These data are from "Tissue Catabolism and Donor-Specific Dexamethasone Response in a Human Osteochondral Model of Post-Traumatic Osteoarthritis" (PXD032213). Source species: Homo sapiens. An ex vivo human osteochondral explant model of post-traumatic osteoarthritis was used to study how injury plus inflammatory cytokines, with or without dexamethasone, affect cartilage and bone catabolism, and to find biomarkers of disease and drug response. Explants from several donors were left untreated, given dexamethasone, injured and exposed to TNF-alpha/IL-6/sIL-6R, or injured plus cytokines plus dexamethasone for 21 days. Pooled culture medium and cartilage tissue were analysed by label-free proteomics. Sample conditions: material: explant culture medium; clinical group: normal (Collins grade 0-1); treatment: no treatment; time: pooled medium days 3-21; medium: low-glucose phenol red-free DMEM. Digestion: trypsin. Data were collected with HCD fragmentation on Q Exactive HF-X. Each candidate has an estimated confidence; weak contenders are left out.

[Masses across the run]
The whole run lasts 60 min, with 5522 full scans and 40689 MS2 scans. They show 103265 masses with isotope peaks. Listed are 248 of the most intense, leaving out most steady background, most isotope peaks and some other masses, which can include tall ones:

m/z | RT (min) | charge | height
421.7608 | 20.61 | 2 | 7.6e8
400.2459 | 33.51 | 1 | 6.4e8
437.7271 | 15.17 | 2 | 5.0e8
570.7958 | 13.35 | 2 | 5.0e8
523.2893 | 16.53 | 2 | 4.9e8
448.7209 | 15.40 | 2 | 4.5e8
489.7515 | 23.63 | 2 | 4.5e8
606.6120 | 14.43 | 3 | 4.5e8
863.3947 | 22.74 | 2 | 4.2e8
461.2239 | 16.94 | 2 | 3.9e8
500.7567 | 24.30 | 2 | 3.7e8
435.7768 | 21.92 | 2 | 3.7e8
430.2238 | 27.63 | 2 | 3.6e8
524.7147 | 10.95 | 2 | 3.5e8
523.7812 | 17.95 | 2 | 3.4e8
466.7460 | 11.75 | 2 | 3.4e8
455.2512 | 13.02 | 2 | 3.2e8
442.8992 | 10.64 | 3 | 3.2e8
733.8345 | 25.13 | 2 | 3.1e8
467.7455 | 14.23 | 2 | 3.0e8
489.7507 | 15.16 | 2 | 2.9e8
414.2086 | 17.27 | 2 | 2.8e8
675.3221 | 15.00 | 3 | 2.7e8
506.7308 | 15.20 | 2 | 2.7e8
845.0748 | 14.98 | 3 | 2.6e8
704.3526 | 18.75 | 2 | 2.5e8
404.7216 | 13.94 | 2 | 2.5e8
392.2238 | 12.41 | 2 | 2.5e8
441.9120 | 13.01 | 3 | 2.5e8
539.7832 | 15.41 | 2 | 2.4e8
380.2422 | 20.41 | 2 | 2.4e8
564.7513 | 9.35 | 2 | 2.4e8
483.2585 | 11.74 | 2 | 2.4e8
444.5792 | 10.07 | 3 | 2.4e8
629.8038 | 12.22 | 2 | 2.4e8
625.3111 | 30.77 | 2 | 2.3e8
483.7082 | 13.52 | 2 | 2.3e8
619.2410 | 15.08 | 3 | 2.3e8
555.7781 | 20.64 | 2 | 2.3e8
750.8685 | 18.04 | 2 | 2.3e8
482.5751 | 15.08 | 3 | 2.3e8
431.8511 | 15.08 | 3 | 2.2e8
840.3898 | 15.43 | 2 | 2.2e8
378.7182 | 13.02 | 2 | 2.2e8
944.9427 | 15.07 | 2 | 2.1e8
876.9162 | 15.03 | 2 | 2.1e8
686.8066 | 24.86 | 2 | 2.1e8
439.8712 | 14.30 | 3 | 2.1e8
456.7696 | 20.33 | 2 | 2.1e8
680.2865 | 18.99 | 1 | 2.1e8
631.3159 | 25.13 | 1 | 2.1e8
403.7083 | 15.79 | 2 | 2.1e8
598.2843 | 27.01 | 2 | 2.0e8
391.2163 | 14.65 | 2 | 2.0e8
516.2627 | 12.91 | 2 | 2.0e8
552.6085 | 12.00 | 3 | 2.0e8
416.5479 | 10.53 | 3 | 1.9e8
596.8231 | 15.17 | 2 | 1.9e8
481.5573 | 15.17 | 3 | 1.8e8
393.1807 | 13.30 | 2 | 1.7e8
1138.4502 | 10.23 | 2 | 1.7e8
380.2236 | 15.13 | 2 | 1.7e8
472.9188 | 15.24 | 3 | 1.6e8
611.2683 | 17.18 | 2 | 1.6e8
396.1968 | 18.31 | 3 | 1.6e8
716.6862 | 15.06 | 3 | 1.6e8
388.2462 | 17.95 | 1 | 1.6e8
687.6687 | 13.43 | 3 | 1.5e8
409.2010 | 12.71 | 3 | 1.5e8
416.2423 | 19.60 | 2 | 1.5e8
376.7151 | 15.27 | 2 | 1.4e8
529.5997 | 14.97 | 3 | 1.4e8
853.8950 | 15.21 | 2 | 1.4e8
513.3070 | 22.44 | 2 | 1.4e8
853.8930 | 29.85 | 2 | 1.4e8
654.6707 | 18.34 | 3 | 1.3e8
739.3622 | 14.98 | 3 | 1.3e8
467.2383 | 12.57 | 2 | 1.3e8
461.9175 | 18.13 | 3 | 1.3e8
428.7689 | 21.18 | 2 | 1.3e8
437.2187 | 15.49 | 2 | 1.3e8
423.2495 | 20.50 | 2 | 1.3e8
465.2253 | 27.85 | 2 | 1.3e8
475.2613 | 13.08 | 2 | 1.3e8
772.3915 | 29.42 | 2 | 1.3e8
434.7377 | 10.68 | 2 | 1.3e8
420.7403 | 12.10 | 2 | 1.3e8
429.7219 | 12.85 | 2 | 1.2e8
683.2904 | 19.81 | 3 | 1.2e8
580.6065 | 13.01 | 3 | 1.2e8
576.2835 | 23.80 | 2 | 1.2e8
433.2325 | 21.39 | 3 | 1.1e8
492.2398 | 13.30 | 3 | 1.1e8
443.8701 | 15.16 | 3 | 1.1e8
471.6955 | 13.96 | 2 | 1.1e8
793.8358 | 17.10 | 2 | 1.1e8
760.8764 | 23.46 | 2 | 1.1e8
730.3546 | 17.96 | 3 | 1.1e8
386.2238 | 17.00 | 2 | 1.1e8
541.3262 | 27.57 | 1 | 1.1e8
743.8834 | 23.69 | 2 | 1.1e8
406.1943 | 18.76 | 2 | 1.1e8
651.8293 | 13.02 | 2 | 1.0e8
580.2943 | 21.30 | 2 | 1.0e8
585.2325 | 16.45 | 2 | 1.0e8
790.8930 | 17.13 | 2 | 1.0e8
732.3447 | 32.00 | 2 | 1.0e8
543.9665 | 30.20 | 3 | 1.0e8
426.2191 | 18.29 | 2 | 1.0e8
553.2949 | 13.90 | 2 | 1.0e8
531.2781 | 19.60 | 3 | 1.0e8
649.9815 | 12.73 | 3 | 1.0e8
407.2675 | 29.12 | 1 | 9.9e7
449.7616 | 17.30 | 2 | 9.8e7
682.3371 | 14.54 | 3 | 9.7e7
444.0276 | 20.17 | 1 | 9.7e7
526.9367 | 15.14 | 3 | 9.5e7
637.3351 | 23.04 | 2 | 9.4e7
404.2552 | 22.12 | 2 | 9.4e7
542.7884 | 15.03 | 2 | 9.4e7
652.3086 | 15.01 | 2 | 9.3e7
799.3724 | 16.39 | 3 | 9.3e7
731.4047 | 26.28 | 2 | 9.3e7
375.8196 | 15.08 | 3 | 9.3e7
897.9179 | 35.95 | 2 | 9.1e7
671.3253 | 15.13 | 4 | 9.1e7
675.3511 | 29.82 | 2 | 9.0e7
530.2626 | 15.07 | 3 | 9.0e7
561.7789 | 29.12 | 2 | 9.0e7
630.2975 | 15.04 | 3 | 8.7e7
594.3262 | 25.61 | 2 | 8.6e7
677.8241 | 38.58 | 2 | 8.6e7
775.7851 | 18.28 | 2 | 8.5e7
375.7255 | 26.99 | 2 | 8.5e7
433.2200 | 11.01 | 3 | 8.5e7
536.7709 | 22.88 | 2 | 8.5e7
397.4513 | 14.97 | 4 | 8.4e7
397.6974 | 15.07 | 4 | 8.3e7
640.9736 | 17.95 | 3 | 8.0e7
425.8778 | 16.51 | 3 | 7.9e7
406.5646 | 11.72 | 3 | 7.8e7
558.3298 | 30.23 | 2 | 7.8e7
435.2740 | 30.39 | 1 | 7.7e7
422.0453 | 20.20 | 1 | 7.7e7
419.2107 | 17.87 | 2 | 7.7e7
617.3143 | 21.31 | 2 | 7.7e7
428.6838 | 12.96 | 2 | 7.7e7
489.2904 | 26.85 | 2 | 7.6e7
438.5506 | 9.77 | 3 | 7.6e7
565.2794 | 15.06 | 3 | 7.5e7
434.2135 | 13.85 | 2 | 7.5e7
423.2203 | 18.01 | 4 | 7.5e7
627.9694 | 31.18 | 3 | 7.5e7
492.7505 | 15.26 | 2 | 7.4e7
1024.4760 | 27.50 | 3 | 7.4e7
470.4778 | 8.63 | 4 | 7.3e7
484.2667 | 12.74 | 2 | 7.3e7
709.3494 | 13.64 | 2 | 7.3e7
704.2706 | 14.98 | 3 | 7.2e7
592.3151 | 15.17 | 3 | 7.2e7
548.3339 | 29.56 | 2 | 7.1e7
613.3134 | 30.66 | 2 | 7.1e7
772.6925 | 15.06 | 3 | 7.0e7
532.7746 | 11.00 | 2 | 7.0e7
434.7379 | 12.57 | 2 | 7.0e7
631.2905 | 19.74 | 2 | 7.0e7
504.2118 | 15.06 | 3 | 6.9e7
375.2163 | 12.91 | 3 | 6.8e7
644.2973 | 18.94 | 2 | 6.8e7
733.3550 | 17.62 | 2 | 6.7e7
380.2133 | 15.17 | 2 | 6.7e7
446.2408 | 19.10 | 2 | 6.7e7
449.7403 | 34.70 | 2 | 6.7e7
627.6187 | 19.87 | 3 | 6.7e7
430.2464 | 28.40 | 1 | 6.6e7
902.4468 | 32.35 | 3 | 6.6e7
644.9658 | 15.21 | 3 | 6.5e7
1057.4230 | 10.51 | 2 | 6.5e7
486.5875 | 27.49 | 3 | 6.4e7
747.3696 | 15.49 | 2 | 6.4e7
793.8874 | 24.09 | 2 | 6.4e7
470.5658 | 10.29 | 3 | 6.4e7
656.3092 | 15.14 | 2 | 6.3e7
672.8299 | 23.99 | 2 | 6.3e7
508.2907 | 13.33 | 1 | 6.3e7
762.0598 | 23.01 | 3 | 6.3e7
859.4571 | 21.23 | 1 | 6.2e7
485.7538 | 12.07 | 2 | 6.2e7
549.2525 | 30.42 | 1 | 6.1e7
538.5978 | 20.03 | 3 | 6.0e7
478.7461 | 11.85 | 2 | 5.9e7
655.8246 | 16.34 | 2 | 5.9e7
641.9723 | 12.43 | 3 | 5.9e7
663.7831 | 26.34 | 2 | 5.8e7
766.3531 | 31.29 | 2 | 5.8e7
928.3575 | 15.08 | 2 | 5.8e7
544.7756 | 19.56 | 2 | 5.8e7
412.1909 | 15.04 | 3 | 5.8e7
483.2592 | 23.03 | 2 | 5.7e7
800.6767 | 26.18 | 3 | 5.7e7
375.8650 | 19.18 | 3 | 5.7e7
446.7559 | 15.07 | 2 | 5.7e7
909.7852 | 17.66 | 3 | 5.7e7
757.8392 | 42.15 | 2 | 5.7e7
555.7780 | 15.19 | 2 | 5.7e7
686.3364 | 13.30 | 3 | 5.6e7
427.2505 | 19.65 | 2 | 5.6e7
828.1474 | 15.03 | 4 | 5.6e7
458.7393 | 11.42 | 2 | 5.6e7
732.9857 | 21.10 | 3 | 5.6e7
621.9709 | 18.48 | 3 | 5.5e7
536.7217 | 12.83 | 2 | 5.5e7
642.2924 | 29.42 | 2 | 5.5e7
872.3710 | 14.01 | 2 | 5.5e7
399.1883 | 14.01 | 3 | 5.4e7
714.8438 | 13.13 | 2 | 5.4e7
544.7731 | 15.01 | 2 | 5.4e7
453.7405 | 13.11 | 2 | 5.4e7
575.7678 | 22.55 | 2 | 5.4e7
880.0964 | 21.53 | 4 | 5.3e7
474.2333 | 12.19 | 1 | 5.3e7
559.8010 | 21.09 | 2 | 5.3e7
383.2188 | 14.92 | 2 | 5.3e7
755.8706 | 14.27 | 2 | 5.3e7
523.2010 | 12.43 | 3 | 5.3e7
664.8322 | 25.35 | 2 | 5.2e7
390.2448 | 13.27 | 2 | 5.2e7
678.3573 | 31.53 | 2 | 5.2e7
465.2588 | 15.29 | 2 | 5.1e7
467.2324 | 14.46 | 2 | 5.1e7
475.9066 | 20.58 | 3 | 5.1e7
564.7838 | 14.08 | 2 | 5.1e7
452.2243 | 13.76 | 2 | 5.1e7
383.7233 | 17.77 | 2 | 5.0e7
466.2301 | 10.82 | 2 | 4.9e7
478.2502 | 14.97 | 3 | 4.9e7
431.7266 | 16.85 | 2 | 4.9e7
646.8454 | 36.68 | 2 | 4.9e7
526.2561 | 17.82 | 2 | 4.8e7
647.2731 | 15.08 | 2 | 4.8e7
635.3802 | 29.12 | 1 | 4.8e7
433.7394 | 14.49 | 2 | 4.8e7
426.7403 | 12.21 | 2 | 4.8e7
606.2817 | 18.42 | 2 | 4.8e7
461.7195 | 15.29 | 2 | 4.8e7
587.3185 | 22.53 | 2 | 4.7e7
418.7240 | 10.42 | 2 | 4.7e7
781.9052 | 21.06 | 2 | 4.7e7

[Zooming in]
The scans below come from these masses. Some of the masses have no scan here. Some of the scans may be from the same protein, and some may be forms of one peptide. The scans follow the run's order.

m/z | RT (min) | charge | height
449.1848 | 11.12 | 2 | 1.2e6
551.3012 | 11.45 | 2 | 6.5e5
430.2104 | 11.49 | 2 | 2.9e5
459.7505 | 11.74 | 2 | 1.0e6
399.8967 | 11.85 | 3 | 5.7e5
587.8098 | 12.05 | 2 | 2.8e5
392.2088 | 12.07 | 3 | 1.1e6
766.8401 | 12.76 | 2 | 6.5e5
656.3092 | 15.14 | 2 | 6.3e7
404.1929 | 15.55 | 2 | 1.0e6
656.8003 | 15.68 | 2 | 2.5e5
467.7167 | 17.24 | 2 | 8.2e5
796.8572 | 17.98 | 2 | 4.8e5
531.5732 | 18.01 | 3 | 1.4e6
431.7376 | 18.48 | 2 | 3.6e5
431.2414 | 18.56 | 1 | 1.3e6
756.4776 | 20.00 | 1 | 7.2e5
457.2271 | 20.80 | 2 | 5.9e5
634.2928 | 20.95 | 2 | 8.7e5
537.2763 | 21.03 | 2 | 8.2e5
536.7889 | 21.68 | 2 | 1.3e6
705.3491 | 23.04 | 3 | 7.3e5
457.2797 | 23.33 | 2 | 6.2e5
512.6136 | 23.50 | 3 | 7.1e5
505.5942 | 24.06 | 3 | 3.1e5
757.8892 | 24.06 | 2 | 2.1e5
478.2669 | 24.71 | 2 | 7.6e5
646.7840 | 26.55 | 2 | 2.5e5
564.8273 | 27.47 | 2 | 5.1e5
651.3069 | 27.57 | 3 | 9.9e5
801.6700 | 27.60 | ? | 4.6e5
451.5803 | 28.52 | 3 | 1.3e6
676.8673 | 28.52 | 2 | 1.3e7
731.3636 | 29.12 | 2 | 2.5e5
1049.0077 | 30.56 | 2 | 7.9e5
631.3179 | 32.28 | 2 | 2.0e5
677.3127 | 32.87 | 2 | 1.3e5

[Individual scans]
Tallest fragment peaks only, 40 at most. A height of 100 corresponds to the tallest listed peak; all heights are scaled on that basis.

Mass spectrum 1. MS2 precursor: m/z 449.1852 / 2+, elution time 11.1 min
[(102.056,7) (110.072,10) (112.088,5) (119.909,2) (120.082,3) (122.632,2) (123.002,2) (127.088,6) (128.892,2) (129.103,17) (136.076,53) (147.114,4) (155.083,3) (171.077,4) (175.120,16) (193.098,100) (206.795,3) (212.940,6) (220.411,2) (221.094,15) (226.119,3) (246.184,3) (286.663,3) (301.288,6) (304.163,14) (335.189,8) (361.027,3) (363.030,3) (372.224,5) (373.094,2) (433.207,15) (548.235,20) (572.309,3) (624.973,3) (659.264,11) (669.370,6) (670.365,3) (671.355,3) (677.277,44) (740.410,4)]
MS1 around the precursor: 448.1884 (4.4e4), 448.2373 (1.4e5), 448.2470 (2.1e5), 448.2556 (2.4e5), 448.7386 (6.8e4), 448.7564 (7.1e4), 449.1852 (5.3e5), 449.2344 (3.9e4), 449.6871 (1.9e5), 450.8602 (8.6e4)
Likeliest peptide: GYEDEER
ID confidence: 99%
From: Secreted frizzled-related protein 3 (FRZB, Q92765)
Peak identities: Imm-E at 102.056 | Imm-R-NH3 at 112.088 | Imm-Y at 136.076 | y1 at 175.120 | a2 at 193.098 | b2 at 221.094 | y2 at 304.163 | y3 at 433.207 | y4 at 548.235 | y5-H2O at 659.264 | y5 at 677.277

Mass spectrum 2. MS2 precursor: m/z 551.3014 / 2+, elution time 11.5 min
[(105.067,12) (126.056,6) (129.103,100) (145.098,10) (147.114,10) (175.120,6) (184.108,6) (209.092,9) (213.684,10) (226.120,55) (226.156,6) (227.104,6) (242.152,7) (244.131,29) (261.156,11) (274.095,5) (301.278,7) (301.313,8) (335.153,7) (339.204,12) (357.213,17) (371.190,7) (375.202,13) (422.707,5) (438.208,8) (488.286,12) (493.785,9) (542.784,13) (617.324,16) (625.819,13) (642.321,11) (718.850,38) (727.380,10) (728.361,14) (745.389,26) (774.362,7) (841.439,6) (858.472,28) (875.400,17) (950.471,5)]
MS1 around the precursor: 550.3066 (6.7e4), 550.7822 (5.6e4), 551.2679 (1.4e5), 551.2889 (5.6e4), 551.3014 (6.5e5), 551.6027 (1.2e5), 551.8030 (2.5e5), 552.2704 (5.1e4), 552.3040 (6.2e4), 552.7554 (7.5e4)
Likeliest peptide: DKIQEINNK
ID confidence: 99%
From: Laminin subunit alpha-4 (LAMA4, Q16363)
Peak identities: y1-H2O at 129.103 | y1 at 147.114 | b2-H2O at 226.120 | b2-NH3 at 227.104 | IQ internal at 242.152 | b2 at 244.131 | y2 at 261.156 | b3-H2O at 339.204 | b3 at 357.213 | y3 at 375.202 | y4 at 488.286 | y8^2 at 493.785 | prec-NH3^2 at 542.784 | y5 at 617.324 | y6-H2O at 727.380 | y6-NH3 at 728.361 | y6 at 745.389 | b7 at 841.439 | y7 at 858.472

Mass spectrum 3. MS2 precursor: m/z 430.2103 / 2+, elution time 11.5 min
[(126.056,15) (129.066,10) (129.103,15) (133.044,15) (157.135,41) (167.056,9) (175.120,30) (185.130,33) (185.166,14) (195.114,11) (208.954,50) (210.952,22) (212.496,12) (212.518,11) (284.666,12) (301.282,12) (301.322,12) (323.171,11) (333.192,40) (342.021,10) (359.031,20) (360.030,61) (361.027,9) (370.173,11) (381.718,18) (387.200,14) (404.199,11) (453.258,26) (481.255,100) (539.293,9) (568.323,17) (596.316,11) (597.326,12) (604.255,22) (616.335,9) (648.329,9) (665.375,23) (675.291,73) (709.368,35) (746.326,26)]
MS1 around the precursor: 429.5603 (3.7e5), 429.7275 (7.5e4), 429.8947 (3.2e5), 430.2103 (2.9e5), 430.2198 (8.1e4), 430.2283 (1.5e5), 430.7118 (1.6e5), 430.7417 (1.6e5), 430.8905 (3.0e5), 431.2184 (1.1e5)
Likeliest peptide: LAAGC[Carbamidomethyl]PDR
ID confidence: 99%
From: Serine protease HTRA1 (HTRA1, Q92743)
Peak identities: Imm-C(cam) at 133.044 | a2 at 157.135 | y1 at 175.120 | b2 at 185.130 | y3-NH3 at 370.173 | y3 at 387.200 | y5 at 604.255 | y6 at 675.291 | y7 at 746.326

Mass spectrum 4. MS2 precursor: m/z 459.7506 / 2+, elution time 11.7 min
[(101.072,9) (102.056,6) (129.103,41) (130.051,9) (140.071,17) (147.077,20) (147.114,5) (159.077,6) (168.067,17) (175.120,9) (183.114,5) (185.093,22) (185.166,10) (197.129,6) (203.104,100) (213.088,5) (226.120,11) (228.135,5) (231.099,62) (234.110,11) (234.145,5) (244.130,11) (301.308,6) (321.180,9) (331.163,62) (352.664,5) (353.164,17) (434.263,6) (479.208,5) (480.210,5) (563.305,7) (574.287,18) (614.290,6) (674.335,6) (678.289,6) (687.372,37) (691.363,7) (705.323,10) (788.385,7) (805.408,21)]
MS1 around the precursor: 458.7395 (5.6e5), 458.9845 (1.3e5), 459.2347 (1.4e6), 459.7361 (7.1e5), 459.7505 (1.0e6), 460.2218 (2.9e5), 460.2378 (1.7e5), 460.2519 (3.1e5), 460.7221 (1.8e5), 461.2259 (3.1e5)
Likeliest peptide: INQELSSK
ID confidence: 90%
From: Matrix extracellular phosphoglycoprotein (MEPE, Q9NQ76)
Peak identities: Imm-Q at 101.072 | Imm-E at 102.056 | y1-H2O at 129.103 | y1 at 147.114 | b2 at 228.135 | y2 at 234.145 | y3 at 321.180 | y4 at 434.263 | y5 at 563.305 | y6-NH3 at 674.335 | y6 at 691.363 | y7-NH3 at 788.385 | y7 at 805.408

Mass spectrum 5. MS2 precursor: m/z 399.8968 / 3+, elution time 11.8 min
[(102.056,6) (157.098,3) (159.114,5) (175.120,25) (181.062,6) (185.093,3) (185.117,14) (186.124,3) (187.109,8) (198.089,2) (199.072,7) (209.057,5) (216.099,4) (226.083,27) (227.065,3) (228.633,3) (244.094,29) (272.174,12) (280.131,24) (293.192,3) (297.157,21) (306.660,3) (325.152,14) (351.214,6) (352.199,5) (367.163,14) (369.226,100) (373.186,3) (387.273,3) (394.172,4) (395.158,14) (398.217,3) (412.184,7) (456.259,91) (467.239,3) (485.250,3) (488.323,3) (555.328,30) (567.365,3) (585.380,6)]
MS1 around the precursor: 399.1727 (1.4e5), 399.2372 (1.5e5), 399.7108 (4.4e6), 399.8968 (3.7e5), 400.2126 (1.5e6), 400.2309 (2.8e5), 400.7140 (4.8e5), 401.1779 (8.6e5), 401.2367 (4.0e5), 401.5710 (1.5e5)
Likeliest peptide: GRP[Oxidation]ASQPTVIR
ID confidence: 35%
From: Olfactomedin-like protein 2B (OLFML2B, Q68BL8), if the peptide is right
Peak identities: y1 at 175.120 | y5^2 at 293.192 | y3 at 387.273 | b4 at 398.217 | b5-H2O at 467.239 | b5 at 485.250 | y4 at 488.323 | y5-H2O at 567.365 | y5 at 585.380

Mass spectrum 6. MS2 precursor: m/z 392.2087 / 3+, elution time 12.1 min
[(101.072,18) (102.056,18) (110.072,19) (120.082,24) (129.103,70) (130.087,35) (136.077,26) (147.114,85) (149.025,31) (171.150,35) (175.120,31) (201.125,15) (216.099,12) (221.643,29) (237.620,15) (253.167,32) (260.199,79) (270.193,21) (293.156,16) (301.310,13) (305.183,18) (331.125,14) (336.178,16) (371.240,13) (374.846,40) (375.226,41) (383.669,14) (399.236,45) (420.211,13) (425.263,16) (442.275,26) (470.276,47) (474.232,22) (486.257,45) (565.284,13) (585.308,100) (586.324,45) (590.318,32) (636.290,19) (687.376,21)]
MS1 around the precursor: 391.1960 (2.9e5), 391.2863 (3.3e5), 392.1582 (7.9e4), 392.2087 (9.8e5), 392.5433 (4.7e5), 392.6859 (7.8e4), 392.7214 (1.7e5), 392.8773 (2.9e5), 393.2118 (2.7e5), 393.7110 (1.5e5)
Likeliest peptide: LREADSQDLK
ID confidence: 99%
From: Olfactomedin-like protein 2B (OLFML2B, Q68BL8)
Peak identities: Imm-Q at 101.072 | Imm-E at 102.056 | y1-H2O at 129.103 | y1-NH3 at 130.087 | y1 at 147.114 | SQ internal at 216.099 | b2-NH3 at 253.167 | y2 at 260.199 | b2 at 270.193 | b5^2 at 293.156 | DSQ internal at 331.125 | a3 at 371.240 | y3 at 375.226 | b3 at 399.236 | b4 at 470.276 | y4-NH3 at 486.257 | b5 at 585.308 | y5 at 590.318

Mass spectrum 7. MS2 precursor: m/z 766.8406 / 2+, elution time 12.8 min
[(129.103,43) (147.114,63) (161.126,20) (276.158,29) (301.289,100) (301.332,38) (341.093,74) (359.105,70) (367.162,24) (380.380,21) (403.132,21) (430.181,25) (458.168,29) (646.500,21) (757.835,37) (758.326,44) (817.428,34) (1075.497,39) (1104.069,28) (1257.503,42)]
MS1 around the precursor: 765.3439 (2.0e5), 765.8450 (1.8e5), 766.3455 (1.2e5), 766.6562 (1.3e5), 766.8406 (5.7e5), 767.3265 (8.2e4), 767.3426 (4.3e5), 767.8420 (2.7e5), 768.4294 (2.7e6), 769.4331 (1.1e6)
Likeliest peptide: [Gln->pyro-Glu]-QSC[Carbamidomethyl]VEEQRQEEK
ID confidence: 90%
From: Matrix extracellular phosphoglycoprotein (MEPE, Q9NQ76)
Peak identities: y1-H2O at 129.103 | y1 at 147.114 | y2 at 276.158 | b3-H2O at 341.093 | b3 at 359.105 | a4 at 430.181 | b4 at 458.168 | prec-H2O^2 at 757.835 | prec-NH3^2 at 758.326 | y6 at 817.428 | y8 at 1075.497 | b10 at 1257.503

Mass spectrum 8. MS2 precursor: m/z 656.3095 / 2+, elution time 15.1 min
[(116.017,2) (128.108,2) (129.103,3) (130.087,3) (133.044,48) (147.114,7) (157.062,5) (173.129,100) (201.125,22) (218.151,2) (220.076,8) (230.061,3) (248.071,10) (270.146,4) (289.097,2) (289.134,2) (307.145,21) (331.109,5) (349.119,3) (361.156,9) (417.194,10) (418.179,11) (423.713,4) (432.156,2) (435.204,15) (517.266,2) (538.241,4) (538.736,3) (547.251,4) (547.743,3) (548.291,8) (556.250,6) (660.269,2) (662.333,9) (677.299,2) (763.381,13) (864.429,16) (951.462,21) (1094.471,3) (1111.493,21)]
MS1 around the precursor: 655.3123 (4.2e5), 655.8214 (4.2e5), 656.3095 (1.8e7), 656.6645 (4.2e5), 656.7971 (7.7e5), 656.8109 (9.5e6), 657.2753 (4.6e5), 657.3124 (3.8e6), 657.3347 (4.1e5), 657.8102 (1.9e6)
Likeliest peptide: SIC[Carbamidomethyl]STTNIQC[Carbamidomethyl]K
ID confidence: 99%
From: Ribonuclease 4 (RNASE4, P34096)
Peak identities: y1-H2O at 129.103 | y1-NH3 at 130.087 | Imm-C(cam) at 133.044 | y1 at 147.114 | a2 at 173.129 | b2 at 201.125 | C[Carbamidomethyl]S-CO internal at 220.076 | C[Carbamidomethyl]S-H2O internal at 230.061 | C[Carbamidomethyl]S internal at 248.071 | QC[Carbamidomethyl] internal at 289.097 | y2-H2O at 289.134 | y2 at 307.145 | C[Carbamidomethyl]ST-H2O internal at 331.109 | C[Carbamidomethyl]ST internal at 349.119 | b3 at 361.156 | y3-H2O at 417.194 | y3-NH3 at 418.179 | y7-H2O^2 at 423.713 | y3 at 435.204 | y9-H2O^2 at 547.251 | y4 at 548.291 | y9^2 at 556.250 | y5 at 662.333 | y6 at 763.381 | y7 at 864.429 | y8 at 951.462 | y9-NH3 at 1094.471 | y9 at 1111.493

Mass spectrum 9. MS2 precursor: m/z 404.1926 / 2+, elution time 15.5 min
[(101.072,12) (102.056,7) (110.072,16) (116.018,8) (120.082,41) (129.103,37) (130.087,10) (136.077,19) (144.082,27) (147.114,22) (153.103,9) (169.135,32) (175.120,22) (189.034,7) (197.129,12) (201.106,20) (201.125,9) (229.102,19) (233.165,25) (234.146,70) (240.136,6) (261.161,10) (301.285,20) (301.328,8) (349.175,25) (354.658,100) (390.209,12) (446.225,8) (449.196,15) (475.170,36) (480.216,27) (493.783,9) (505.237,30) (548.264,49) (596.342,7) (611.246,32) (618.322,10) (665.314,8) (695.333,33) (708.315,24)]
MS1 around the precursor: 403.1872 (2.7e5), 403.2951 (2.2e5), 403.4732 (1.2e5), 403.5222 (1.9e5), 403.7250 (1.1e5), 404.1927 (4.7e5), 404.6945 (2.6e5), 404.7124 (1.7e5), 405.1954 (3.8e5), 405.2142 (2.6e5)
Likeliest peptide: VPMMN[Deamidated]SK
ID confidence: 99%
From: Plasma protease C1 inhibitor (SERPING1, P05155)
Peak identities: y1-H2O at 129.103 | y1-NH3 at 130.087 | y1 at 147.114 | a2 at 169.135 | b2 at 197.129 | y2 at 234.146 | y3 at 349.175 | y6^2 at 354.658 | PMMN[Deamidated] internal at 475.170 | y4 at 480.216 | y5 at 611.246 | y6 at 708.315

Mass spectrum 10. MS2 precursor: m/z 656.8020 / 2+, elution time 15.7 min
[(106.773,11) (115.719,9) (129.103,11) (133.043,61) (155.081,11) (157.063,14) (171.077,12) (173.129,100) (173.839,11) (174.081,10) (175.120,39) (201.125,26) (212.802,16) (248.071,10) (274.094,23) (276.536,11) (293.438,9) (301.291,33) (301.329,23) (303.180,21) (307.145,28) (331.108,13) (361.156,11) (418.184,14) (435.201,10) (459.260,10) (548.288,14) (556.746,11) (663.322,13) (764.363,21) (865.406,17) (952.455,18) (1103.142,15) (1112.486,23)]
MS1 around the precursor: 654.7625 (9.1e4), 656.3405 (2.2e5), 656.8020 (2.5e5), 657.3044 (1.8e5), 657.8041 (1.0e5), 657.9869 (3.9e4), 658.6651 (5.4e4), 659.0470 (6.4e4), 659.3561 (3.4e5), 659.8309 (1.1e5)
Relative to scan 8, the neutral mass is about 0.99 Da heavier. Recurring here: that scan's b2, b3, y2, y3 and y4. Shifted by that mass: scan 8's y5 to 663.322, y6 to 764.363, y7 to 865.406, y8 to 952.455, y9 to 1112.486.
Likeliest peptide: SIC[Carbamidomethyl]STTN[Deamidated]IQC[Carbamidomethyl]K
ID confidence: 99%
From: Ribonuclease 4 (RNASE4, P34096)
Peak identities: y1-H2O at 129.103 | Imm-C(cam) at 133.043 | a2 at 173.129 | b2 at 201.125 | C[Carbamidomethyl]S internal at 248.071 | y2 at 307.145 | b3 at 361.156 | y3 at 435.201 | y4 at 548.288 | y9^2 at 556.746 | y5 at 663.322 | y6 at 764.363 | y7 at 865.406 | y8 at 952.455 | y9 at 1112.486

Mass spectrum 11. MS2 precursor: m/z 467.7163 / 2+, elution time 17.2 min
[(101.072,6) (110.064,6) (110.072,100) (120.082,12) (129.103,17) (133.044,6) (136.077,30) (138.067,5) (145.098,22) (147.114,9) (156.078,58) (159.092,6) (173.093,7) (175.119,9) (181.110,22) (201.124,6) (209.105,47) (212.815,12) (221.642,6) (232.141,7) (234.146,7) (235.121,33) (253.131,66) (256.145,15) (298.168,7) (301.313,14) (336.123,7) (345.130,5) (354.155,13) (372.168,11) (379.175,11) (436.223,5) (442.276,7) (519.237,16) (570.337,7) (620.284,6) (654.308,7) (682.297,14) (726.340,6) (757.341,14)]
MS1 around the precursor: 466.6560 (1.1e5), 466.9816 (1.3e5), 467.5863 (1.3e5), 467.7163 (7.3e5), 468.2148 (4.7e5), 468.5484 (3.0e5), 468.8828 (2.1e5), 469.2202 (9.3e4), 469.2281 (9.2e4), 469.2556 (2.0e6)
Likeliest peptide: HAYFYPH
ID confidence: 98%
From: Integrin-binding sialoprotein (IBSP, P21815)
Peak identities: Imm-H at 110.072 | Imm-F at 120.082 | Imm-Y at 136.077 | y1-H2O at 138.067 | y1 at 156.078 | a2 at 181.110 | b2 at 209.105 | y2-H2O at 235.121 | y2 at 253.131 | b3-H2O at 354.155 | b3 at 372.168 | b4 at 519.237 | a5 at 654.308 | b5 at 682.297

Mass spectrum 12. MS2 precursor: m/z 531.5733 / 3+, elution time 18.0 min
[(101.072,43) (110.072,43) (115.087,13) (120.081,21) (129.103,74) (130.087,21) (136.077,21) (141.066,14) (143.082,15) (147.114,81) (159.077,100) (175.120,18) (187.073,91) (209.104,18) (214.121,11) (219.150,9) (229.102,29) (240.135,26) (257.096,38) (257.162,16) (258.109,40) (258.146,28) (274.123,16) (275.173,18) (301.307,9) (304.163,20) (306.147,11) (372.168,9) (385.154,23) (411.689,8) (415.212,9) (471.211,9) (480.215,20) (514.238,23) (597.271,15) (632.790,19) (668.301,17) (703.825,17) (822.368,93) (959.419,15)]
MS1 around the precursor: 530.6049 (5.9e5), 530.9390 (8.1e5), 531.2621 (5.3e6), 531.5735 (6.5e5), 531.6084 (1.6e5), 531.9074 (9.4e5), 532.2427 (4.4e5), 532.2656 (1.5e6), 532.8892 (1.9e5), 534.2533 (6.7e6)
Likeliest peptide: DAAAAYAHPEYEER
ID confidence: 99%
From: Olfactomedin-like protein 2B (OLFML2B, Q68BL8)
Peak identities: Imm-H at 110.072 | AA-CO internal at 115.087 | Imm-Y at 136.077 | AA internal at 143.082 | a2 at 159.077 | y1 at 175.120 | b2 at 187.073 | AH internal at 209.104 | AAA internal at 214.121 | b3 at 258.109 | y2 at 304.163 | AAY internal at 306.147 | YAH internal at 372.168 | y6^2 at 411.689 | y7-H2O^2 at 471.211 | y7^2 at 480.215 | y9^2 at 597.271 | y10^2 at 632.790 | y11^2 at 668.301 | y12^2 at 703.825 | y6 at 822.368 | y7 at 959.419

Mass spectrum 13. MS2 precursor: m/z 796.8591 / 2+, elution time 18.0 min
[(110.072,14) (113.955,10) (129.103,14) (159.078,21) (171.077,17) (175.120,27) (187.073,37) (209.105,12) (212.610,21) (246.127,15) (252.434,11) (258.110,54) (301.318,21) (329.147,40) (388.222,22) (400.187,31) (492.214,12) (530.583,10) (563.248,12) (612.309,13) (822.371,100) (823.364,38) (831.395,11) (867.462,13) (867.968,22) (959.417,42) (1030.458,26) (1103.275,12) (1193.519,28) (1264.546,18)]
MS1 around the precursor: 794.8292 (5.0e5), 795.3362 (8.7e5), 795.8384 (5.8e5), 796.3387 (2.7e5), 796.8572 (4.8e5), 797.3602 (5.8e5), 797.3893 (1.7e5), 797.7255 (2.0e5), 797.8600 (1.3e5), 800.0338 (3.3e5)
Same neutral mass as scan 12, at another charge and at about the same time. Recurring here: scan 12's b2, b3, y1, y6 and y7.
Likeliest peptide: DAAAAYAHPEYEER
ID confidence: 99%
From: Olfactomedin-like protein 2B (OLFML2B, Q68BL8)
Peak identities: Imm-H at 110.072 | a2 at 159.078 | y1 at 175.120 | b2 at 187.073 | AH internal at 209.105 | b3 at 258.110 | b4 at 329.147 | b5 at 400.187 | b6 at 563.248 | y6 at 822.371 | y7 at 959.417 | y8 at 1030.458 | y9 at 1193.519 | y10 at 1264.546

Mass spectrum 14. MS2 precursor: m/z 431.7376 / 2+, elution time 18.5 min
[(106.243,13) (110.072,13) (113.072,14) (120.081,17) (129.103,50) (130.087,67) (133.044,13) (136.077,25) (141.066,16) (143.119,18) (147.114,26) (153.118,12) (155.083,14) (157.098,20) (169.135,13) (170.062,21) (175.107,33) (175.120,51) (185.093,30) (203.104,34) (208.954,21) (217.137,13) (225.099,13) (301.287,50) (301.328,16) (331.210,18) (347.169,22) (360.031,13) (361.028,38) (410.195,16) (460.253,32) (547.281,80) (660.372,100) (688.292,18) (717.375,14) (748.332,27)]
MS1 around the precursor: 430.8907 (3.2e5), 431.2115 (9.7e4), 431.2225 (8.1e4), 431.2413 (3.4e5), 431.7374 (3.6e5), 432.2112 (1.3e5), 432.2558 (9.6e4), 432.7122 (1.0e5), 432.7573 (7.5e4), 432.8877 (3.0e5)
Likeliest peptide: TTLSLGDR
ID confidence: 99%
From: Collagen alpha-2(VI) chain (COL6A2, P12110)
Peak identities: a2 at 175.107 | y1 at 175.120 | b2-H2O at 185.093 | b2 at 203.104 | y3 at 347.169 | y4 at 460.253 | y5 at 547.281 | y6 at 660.372

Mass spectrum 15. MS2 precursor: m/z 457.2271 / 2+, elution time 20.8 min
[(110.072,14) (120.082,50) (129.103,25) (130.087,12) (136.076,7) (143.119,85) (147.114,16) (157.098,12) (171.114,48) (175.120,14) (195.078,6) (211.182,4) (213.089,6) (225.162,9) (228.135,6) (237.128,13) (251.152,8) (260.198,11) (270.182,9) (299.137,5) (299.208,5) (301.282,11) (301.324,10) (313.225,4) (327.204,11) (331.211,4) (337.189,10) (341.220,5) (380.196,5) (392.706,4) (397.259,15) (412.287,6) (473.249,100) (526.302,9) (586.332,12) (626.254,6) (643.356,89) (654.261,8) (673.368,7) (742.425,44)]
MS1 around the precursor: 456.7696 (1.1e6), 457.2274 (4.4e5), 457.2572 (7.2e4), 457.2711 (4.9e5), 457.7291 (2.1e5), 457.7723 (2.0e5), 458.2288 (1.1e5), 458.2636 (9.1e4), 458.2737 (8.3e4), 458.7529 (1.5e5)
Likeliest peptide: [Gln->pyro-Glu]-QEFEHLK
ID confidence: 99%
From: Laminin subunit alpha-4 (LAMA4, Q16363)
Peak identities: Imm-H at 110.072 | Imm-F at 120.082 | y1-H2O at 129.103 | y1-NH3 at 130.087 | y1 at 147.114 | a2 at 213.089 | y2 at 260.198 | y5^2 at 337.189 | EHL internal at 380.196 | y6-H2O^2 at 392.706 | y3 at 397.259 | y4 at 526.302 | b5 at 654.261 | y5 at 673.368

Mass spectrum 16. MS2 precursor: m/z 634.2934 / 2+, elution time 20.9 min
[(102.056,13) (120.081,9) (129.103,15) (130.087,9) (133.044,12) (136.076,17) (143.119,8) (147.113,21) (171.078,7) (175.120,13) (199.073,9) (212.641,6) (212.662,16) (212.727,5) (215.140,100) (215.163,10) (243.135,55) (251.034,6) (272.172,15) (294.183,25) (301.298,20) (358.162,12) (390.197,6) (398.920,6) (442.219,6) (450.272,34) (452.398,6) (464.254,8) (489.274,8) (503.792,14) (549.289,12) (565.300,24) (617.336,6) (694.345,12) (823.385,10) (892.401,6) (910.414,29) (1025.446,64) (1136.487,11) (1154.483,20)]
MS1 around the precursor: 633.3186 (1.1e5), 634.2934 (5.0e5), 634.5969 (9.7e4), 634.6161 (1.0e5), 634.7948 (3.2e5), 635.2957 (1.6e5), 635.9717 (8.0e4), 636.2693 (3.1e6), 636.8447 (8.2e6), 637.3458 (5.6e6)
Likeliest peptide: IEDSEEN[Deamidated]GVFK
ID confidence: 99%
From: Integrin-binding sialoprotein (IBSP, P21815)
Peak identities: Imm-E at 102.056 | Imm-F at 120.081 | y1-H2O at 129.103 | y1-NH3 at 130.087 | y1 at 147.113 | a2 at 215.140 | b2 at 243.135 | y2 at 294.183 | b3 at 358.162 | y4 at 450.272 | y5 at 565.300 | y6 at 694.345 | y7 at 823.385 | y8-H2O at 892.401 | y8 at 910.414 | y9 at 1025.446 | y10-H2O at 1136.487 | y10 at 1154.483

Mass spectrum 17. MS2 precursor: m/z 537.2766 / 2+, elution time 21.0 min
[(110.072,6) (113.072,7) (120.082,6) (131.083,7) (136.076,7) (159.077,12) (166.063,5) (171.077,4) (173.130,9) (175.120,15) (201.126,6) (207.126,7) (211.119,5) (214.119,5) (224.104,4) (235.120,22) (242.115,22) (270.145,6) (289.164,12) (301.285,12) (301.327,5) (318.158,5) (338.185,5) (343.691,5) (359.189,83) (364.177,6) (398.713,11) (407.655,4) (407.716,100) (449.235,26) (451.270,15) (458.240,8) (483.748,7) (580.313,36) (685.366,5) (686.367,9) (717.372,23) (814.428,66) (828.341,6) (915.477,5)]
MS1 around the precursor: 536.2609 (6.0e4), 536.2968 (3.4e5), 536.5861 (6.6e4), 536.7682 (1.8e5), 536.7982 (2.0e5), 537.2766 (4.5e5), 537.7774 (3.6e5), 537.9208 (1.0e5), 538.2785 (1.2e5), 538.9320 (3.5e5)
Likeliest peptide: ASTPHELYR
ID confidence: 99%
From: Collagen alpha-2(VI) chain (COL6A2, P12110)
Peak identities: Imm-H at 110.072 | a2 at 131.083 | Imm-Y at 136.076 | b2 at 159.077 | y1 at 175.120 | PH-CO internal at 207.126 | PH internal at 235.120 | b3-H2O at 242.115 | y2 at 338.185 | y5^2 at 359.189 | y6-H2O^2 at 398.713 | y6^2 at 407.716 | y7-H2O^2 at 449.235 | y3 at 451.270 | y7^2 at 458.240 | y4 at 580.313 | y5 at 717.372 | y6 at 814.428 | y7 at 915.477

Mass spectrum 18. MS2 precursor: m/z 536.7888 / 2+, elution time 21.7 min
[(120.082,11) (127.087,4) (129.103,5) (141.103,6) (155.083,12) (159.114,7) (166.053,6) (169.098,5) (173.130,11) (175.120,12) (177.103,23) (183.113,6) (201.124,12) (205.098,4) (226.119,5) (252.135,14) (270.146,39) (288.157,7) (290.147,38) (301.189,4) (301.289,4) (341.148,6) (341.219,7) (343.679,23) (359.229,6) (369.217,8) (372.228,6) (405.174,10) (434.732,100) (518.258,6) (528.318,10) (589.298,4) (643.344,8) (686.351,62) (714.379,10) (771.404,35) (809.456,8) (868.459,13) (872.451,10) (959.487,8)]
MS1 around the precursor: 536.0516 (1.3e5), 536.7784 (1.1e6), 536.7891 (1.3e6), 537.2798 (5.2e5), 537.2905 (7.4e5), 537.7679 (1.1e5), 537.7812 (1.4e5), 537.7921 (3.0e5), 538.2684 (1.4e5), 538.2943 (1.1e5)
Likeliest peptide: ISSVPAIN[Deamidated]N[Deamidated]R
ID confidence: 99%
From: Prolargin (PRELP, P51888)
Peak identities: PA-CO internal at 141.103 | PA internal at 169.098 | a2 at 173.130 | y1 at 175.120 | b2-H2O at 183.113 | b2 at 201.124 | b3-H2O at 270.146 | b3 at 288.157 | y2 at 290.147 | y6^2 at 343.679 | b4-H2O at 369.217 | y3 at 405.174 | y4 at 518.258 | y5 at 589.298 | y6 at 686.351 | y8 at 872.451 | y9 at 959.487

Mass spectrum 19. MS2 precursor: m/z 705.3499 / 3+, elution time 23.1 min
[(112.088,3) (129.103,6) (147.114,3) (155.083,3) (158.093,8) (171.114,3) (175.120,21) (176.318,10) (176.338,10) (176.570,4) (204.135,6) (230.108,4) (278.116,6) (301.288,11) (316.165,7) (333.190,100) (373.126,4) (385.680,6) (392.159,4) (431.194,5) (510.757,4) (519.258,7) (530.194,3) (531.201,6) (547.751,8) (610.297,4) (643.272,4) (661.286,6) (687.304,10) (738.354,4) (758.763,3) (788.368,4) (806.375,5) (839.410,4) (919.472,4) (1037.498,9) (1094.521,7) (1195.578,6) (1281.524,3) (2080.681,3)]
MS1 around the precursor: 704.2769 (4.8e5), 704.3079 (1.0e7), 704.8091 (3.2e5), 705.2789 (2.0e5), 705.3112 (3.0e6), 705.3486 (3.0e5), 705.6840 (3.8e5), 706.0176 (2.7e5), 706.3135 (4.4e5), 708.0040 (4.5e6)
Likeliest peptide: C[Carbamidomethyl]KDTLSTITGPTTQNTYGR
ID confidence: 90%
From: Olfactomedin-like protein 2B (OLFML2B, Q68BL8)
Peak identities: Imm-R-NH3 at 112.088 | y1-NH3 at 158.093 | y1 at 175.120 | b9^2 at 510.757 | y9^2 at 519.258 | y5 at 610.297 | b6-H2O at 687.304 | y6 at 738.354 | b7-H2O at 788.368 | b7 at 806.375 | y7 at 839.410 | b8 at 919.472 | y9 at 1037.498 | y10 at 1094.521 | y11 at 1195.578

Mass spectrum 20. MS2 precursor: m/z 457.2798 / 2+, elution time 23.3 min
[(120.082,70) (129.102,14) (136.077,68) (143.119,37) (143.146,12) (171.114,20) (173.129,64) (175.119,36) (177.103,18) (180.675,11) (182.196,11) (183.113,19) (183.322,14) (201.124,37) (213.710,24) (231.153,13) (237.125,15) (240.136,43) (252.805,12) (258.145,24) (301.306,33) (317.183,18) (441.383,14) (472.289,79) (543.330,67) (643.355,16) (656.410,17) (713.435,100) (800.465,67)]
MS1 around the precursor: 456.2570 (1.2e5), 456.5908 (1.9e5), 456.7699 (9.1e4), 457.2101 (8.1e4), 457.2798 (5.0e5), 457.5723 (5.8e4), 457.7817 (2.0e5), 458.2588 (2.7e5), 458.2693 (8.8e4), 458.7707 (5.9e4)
Likeliest peptide: LSGLAPSIR
ID confidence: 99%
From: Tenascin (TNC, P24821)
Peak identities: GL-CO internal at 143.119 | GL internal at 171.114 | a2 at 173.129 | y1 at 175.119 | b2-H2O at 183.113 | b2 at 201.124 | b3-H2O at 240.136 | b3 at 258.145 | y4 at 472.289 | y5 at 543.330 | y6 at 656.410 | y7 at 713.435 | y8 at 800.465

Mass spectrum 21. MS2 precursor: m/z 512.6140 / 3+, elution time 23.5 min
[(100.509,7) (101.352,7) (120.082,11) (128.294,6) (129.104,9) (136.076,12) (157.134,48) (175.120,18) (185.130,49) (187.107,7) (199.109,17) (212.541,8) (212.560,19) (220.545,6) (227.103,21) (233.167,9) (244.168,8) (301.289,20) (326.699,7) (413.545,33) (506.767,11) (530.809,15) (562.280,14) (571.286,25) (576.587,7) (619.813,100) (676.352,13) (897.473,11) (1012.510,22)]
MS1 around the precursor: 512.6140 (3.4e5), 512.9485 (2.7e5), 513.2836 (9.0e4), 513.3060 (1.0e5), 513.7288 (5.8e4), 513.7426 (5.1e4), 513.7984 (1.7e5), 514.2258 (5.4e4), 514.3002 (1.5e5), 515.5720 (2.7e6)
Likeliest peptide: ALLPEDSGTHQVLR
ID confidence: 99%
From: Polypeptide N-acetylgalactosaminyltransferase 5 (GALNT5, Q7Z7M9)
Peak identities: a2 at 157.134 | y1 at 175.120 | b2 at 185.130 | PE-CO internal at 199.109 | PE internal at 227.103 | y5^2 at 326.699 | y11^3 at 413.545 | y9^2 at 506.767 | y10-H2O^2 at 562.280 | y10^2 at 571.286 | y11^2 at 619.813 | y12^2 at 676.352 | y9 at 1012.510

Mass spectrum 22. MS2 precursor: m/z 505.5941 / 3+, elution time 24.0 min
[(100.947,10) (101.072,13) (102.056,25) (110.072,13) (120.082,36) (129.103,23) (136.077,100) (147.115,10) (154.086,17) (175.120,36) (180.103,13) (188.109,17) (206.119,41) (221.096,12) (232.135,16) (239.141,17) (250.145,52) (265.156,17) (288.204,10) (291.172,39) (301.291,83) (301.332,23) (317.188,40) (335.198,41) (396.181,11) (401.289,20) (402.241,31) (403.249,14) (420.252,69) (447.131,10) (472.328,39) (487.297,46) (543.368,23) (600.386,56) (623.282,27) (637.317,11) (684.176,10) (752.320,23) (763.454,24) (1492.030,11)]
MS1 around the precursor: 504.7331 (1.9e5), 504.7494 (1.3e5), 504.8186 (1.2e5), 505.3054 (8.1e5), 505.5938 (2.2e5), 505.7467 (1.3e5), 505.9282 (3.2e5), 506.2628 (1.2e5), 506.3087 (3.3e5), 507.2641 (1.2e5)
Likeliest peptide: LHDQEEYGAALIR
ID confidence: 99%
From: Matrix extracellular phosphoglycoprotein (MEPE, Q9NQ76)
Peak identities: Imm-Q at 101.072 | Imm-E at 102.056 | Imm-H at 110.072 | Imm-Y at 136.077 | y1 at 175.120 | y2 at 288.204 | y3 at 401.289 | y4 at 472.328 | y5 at 543.368 | y6 at 600.386 | b5 at 623.282 | b6 at 752.320 | y7 at 763.454

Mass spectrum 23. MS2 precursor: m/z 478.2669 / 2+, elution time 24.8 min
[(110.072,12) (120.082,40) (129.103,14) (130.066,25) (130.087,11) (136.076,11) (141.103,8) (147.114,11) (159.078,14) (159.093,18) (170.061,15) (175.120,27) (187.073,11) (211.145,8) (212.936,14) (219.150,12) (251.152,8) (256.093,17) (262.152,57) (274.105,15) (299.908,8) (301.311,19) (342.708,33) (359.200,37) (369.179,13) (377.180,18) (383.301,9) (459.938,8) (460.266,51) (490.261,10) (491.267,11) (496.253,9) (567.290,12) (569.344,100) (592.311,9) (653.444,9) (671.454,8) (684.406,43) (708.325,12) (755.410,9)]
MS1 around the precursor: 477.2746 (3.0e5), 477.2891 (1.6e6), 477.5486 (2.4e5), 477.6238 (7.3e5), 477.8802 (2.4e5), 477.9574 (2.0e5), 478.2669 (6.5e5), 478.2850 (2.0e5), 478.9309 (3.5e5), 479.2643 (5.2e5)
Likeliest peptide: SQ[Deamidated]GLPIPSR
ID confidence: 98%
From: Matrix extracellular phosphoglycoprotein (MEPE, Q9NQ76)
Peak identities: y1 at 175.120 | b3-H2O at 256.093 | y2 at 262.152 | b3 at 274.105 | b4-H2O at 369.179 | y5 at 569.344

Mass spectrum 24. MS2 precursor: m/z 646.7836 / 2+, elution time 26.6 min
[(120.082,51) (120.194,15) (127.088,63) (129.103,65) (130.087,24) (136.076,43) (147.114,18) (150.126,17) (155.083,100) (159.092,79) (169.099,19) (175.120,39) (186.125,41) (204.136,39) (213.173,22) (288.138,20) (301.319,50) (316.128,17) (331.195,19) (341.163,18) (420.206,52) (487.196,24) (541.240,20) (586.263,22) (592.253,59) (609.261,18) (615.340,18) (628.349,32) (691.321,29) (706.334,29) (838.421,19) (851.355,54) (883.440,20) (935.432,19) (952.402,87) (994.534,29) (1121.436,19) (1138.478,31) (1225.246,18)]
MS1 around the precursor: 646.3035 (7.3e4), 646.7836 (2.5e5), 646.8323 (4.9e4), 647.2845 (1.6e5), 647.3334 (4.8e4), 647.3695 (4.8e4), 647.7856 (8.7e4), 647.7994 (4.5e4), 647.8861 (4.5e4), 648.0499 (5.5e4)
Likeliest peptide: GPWTC[Carbamidomethyl]VGDMNR
ID confidence: 99%
From: Deoxyribonuclease-2-alpha (DNASE2, O00115)
Peak identities: a2 at 127.088 | b2 at 155.083 | Imm-W at 159.092 | y1 at 175.120 | WT internal at 288.138 | b3 at 341.163 | y3 at 420.206 | y5 at 592.253 | y10-H2O^2 at 609.261 | y6 at 691.321 | y7 at 851.355 | y8 at 952.402 | y9 at 1138.478

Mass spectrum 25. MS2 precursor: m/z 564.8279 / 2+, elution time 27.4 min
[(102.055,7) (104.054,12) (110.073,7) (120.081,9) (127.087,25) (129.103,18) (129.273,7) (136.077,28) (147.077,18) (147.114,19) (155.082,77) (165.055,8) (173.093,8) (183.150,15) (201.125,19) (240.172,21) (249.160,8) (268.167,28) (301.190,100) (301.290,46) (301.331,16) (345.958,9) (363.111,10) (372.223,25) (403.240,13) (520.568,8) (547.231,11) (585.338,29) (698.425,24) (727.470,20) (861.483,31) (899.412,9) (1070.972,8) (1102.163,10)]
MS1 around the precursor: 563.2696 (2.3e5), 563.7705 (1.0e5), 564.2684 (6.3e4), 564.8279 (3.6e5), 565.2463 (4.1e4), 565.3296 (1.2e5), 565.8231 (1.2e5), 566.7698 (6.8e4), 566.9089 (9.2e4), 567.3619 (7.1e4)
Likeliest peptide: GPIYLGGVAPGK
ID confidence: 99%
From: Laminin subunit alpha-4 (LAMA4, Q16363)
Peak identities: a2 at 127.087 | y1-H2O at 129.103 | Imm-Y at 136.077 | y1 at 147.114 | b2 at 155.082 | a3 at 240.172 | b3 at 268.167 | y3 at 301.190 | y4 at 372.223 | y7 at 585.338 | y8 at 698.425 | y9 at 861.483

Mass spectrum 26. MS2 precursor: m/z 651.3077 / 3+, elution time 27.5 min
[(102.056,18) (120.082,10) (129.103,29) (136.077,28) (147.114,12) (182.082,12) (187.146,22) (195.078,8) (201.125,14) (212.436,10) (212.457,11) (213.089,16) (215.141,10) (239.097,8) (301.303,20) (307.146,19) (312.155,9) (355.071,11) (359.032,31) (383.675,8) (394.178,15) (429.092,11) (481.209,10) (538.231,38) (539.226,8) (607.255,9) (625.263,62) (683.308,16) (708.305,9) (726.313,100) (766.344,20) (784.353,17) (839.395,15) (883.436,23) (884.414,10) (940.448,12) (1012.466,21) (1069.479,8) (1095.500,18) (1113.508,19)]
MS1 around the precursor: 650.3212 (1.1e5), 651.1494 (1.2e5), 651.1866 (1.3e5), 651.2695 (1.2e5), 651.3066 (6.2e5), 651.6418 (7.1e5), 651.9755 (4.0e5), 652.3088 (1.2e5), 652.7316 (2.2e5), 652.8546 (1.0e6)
Likeliest peptide: KEDFYTVETITSGSSC[Carbamidomethyl]K
ID confidence: 99%
From: Olfactomedin-like protein 2B (OLFML2B, Q68BL8)
Peak identities: Imm-E at 102.056 | Imm-F at 120.082 | y1-H2O at 129.103 | Imm-Y at 136.077 | y1 at 147.114 | TI-CO internal at 187.146 | TV internal at 201.125 | TI internal at 215.141 | y2 at 307.146 | b6-H2O^2 at 383.675 | y3 at 394.178 | y4 at 481.209 | y5 at 538.231 | y6-H2O at 607.255 | y6 at 625.263 | b5 at 683.308 | y7-H2O at 708.305 | y7 at 726.313 | b6-H2O at 766.344 | b6 at 784.353 | y8 at 839.395 | b7 at 883.436 | y9 at 940.448 | b8 at 1012.466 | y10 at 1069.479 | b9-H2O at 1095.500 | b9 at 1113.508

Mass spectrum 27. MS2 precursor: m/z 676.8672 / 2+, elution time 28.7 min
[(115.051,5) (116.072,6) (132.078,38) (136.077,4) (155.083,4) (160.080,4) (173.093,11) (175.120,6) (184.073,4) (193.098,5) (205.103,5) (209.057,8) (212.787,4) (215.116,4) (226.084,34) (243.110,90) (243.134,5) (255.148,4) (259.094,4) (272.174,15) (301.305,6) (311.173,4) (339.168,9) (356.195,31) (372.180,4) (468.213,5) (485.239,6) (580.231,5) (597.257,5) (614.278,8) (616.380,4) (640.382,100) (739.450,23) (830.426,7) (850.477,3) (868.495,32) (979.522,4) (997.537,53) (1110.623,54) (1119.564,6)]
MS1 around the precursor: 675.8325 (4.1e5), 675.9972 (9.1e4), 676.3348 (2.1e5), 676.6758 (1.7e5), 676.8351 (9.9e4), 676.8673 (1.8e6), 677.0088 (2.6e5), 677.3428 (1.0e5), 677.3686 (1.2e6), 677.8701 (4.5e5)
Likeliest peptide: NQLEEVPSALPR
ID confidence: 99%
From: Prolargin (PRELP, P51888)
Peak identities: y1 at 175.120 | a2 at 215.116 | b2-NH3 at 226.084 | b2 at 243.110 | LE internal at 243.134 | y2-NH3 at 255.148 | EE internal at 259.094 | y2 at 272.174 | b3-NH3 at 339.168 | b3 at 356.195 | LEE internal at 372.180 | b4-NH3 at 468.213 | b4 at 485.239 | b5-NH3 at 597.257 | b5 at 614.278 | y6 at 640.382 | y7 at 739.450 | y8-H2O at 850.477 | y8 at 868.495 | y9-H2O at 979.522 | y9 at 997.537 | y10 at 1110.623

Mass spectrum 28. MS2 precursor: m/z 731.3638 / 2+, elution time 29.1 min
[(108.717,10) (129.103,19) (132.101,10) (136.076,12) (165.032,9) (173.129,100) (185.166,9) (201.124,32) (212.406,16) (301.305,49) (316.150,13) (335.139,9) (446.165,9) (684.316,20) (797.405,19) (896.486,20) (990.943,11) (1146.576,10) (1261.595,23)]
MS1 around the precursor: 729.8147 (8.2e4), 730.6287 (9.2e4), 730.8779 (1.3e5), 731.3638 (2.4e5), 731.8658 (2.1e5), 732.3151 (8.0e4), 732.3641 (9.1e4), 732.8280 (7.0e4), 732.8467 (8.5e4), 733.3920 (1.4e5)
Likeliest peptide: TVDSYVISYTGEK
ID confidence: 90%
From: Tenascin (TNC, P24821)
Peak identities: y1-H2O at 129.103 | Imm-Y at 136.076 | a2 at 173.129 | b2 at 201.124 | b3 at 316.150 | y6 at 684.316 | y7 at 797.405 | y8 at 896.486 | y10 at 1146.576 | y11 at 1261.595

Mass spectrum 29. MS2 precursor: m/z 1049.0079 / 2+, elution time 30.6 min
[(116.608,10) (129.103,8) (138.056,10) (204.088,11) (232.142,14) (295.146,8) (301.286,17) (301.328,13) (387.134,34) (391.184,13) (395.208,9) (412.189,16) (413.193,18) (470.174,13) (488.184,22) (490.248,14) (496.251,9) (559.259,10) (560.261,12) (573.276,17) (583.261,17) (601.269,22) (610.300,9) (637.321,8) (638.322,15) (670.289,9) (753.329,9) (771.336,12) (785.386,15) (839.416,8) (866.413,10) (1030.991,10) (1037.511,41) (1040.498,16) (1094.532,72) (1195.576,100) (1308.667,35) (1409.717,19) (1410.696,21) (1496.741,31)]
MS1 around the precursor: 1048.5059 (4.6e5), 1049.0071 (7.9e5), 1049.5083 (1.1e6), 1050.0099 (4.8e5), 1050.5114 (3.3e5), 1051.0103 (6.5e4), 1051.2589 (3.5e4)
Against scan 19, the neutral mass is about 17.03 Da lighter. Shared peaks include that scan's y5, y7, y9, y10 and y11.
Likeliest peptide: C[Pyro-carbamidomethyl]KDTLSTITGPTTQNTYGR
ID confidence: 70%
From: Olfactomedin-like protein 2B (OLFML2B, Q68BL8), if the peptide is right
Peak identities: y2 at 232.142 | b3 at 387.134 | y3 at 395.208 | b4-H2O at 470.174 | b4 at 488.184 | y4 at 496.251 | a5 at 573.276 | b5-H2O at 583.261 | b5 at 601.269 | y5 at 610.300 | b6-H2O at 670.289 | b7-H2O at 771.336 | y7 at 839.416 | y9 at 1037.511 | prec-NH3^2 at 1040.498 | y10 at 1094.532 | y11 at 1195.576 | y12 at 1308.667 | y13 at 1409.717 | y14 at 1496.741

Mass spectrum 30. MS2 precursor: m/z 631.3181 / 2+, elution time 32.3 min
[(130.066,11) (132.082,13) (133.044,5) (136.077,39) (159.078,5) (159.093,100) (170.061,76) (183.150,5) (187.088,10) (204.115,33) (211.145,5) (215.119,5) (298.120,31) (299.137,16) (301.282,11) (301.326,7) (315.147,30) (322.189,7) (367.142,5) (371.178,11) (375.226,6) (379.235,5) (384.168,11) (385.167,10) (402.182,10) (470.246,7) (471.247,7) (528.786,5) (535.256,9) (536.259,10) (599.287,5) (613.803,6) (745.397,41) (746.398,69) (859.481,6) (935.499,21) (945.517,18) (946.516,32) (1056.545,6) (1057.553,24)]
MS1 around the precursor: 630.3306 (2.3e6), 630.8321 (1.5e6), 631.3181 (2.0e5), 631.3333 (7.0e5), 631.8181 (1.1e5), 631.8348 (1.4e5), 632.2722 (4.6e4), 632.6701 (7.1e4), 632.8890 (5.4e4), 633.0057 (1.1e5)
Likeliest peptide: YYGNTLVEFR
ID confidence: 45%
From: Olfactomedin-like protein 2B (OLFML2B, Q68BL8), if the peptide is right
Peak identities: Imm-Y at 136.077 | a2 at 299.137 | y2 at 322.189 | y8 at 935.499

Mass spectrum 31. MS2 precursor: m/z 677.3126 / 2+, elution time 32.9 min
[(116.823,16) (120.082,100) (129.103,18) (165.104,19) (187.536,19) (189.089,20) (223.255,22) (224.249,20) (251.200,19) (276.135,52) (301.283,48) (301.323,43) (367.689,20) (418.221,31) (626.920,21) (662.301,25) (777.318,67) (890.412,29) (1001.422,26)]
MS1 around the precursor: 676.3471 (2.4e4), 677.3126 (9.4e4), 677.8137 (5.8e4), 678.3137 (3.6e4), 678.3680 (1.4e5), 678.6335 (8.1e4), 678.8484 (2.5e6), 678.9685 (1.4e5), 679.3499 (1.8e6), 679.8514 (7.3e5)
Likeliest peptide: STFQIDEDGWR
ID confidence: 99%
From: Laminin subunit gamma-1 (LAMC1, P11047)
Peak identities: Imm-F at 120.082 | b2 at 189.089 | FQ internal at 276.135 | y3 at 418.221 | y5 at 662.301 | y6 at 777.318 | y7 at 890.412 | y8-NH3 at 1001.422

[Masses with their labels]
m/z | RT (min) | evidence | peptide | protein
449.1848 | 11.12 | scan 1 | GYEDEER | FRZB
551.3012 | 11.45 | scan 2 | DKIQEINNK | LAMA4
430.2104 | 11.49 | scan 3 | LAAGC[Carbamidomethyl]PDR | HTRA1
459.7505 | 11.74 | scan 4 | INQELSSK | MEPE
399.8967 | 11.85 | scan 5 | GRP[Oxidation]ASQPTVIR (only a guess) | OLFML2B, if the peptide is right
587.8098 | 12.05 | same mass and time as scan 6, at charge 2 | LREADSQDLK | OLFML2B
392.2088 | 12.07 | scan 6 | LREADSQDLK | OLFML2B
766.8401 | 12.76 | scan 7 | [Gln->pyro-Glu]-QSC[Carbamidomethyl]VEEQRQEEK | MEPE
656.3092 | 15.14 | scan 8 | SIC[Carbamidomethyl]STTNIQC[Carbamidomethyl]K | RNASE4
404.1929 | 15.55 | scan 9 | VPMMN[Deamidated]SK | SERPING1
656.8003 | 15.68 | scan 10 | SIC[Carbamidomethyl]STTN[Deamidated]IQC[Carbamidomethyl]K | RNASE4
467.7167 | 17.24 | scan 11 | HAYFYPH | IBSP
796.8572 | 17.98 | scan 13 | DAAAAYAHPEYEER | OLFML2B
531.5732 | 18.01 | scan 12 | DAAAAYAHPEYEER | OLFML2B
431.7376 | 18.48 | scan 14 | TTLSLGDR | COL6A2
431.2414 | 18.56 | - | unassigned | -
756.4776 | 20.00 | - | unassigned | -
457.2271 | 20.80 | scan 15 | [Gln->pyro-Glu]-QEFEHLK | LAMA4
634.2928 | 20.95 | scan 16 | IEDSEEN[Deamidated]GVFK | IBSP
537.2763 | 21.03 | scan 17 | ASTPHELYR | COL6A2
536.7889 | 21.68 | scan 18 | ISSVPAIN[Deamidated]N[Deamidated]R | PRELP
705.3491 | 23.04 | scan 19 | C[Carbamidomethyl]KDTLSTITGPTTQNTYGR | OLFML2B
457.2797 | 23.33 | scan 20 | LSGLAPSIR | TNC
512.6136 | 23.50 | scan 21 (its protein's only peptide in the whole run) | ALLPEDSGTHQVLR | GALNT5 (rests on one peptide)
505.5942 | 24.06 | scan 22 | LHDQEEYGAALIR | MEPE
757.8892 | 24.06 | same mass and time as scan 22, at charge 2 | LHDQEEYGAALIR | MEPE
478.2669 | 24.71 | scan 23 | SQ[Deamidated]GLPIPSR | MEPE
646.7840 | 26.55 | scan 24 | GPWTC[Carbamidomethyl]VGDMNR | DNASE2
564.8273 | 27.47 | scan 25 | GPIYLGGVAPGK | LAMA4
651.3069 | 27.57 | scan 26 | KEDFYTVETITSGSSC[Carbamidomethyl]K | OLFML2B
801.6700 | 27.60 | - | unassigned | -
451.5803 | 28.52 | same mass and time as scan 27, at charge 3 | NQLEEVPSALPR | PRELP
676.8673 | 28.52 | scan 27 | NQLEEVPSALPR | PRELP
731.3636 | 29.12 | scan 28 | TVDSYVISYTGEK | TNC
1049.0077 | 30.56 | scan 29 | C[Pyro-carbamidomethyl]KDTLSTITGPTTQNTYGR (uncertain) | OLFML2B, if the peptide is right
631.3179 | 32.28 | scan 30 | YYGNTLVEFR (only a guess) | OLFML2B, if the peptide is right
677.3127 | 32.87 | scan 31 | STFQIDEDGWR | LAMC1

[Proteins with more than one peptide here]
- Scans 2, 15 and 25: 3 peptides of Laminin subunit alpha-4 (LAMA4, Q16363). These scans cover residues 393-401, 1480-1486 and 1590-1601 of its 1823 residues.
- Scans 4, 7, 22 and 23: 4 peptides of Matrix extracellular phosphoglycoprotein (MEPE, Q9NQ76). These scans cover residues 29-40, 54-61, 136-148 and 433-441 of its 525 residues.
- Scans 6, 12, 13, 19 and 26: 4 peptides of Olfactomedin-like protein 2B (OLFML2B, Q68BL8). These scans cover residues 99-115, 137-146, 232-245 and 494-512 of its 750 residues. Scans 5, 29 and 30 may belong here too.
- Scans 11 and 16: 2 peptides of Integrin-binding sialoprotein (IBSP, P21815). These scans cover residues 28-38 and 48-54 of its 317 residues.
- Scans 14 and 17: 2 peptides of Collagen alpha-2(VI) chain (COL6A2, P12110). These scans cover residues 205-213 and 986-993 of its 1019 residues.
- Scans 18 and 27: 2 peptides of Prolargin (PRELP, P51888). These scans cover residues 160-171 and 303-312 of its 382 residues.
- Scans 20 and 28: 2 peptides of Tenascin (TNC, P24821). These scans cover residues 1508-1516 and 1825-1837 of its 2201 residues.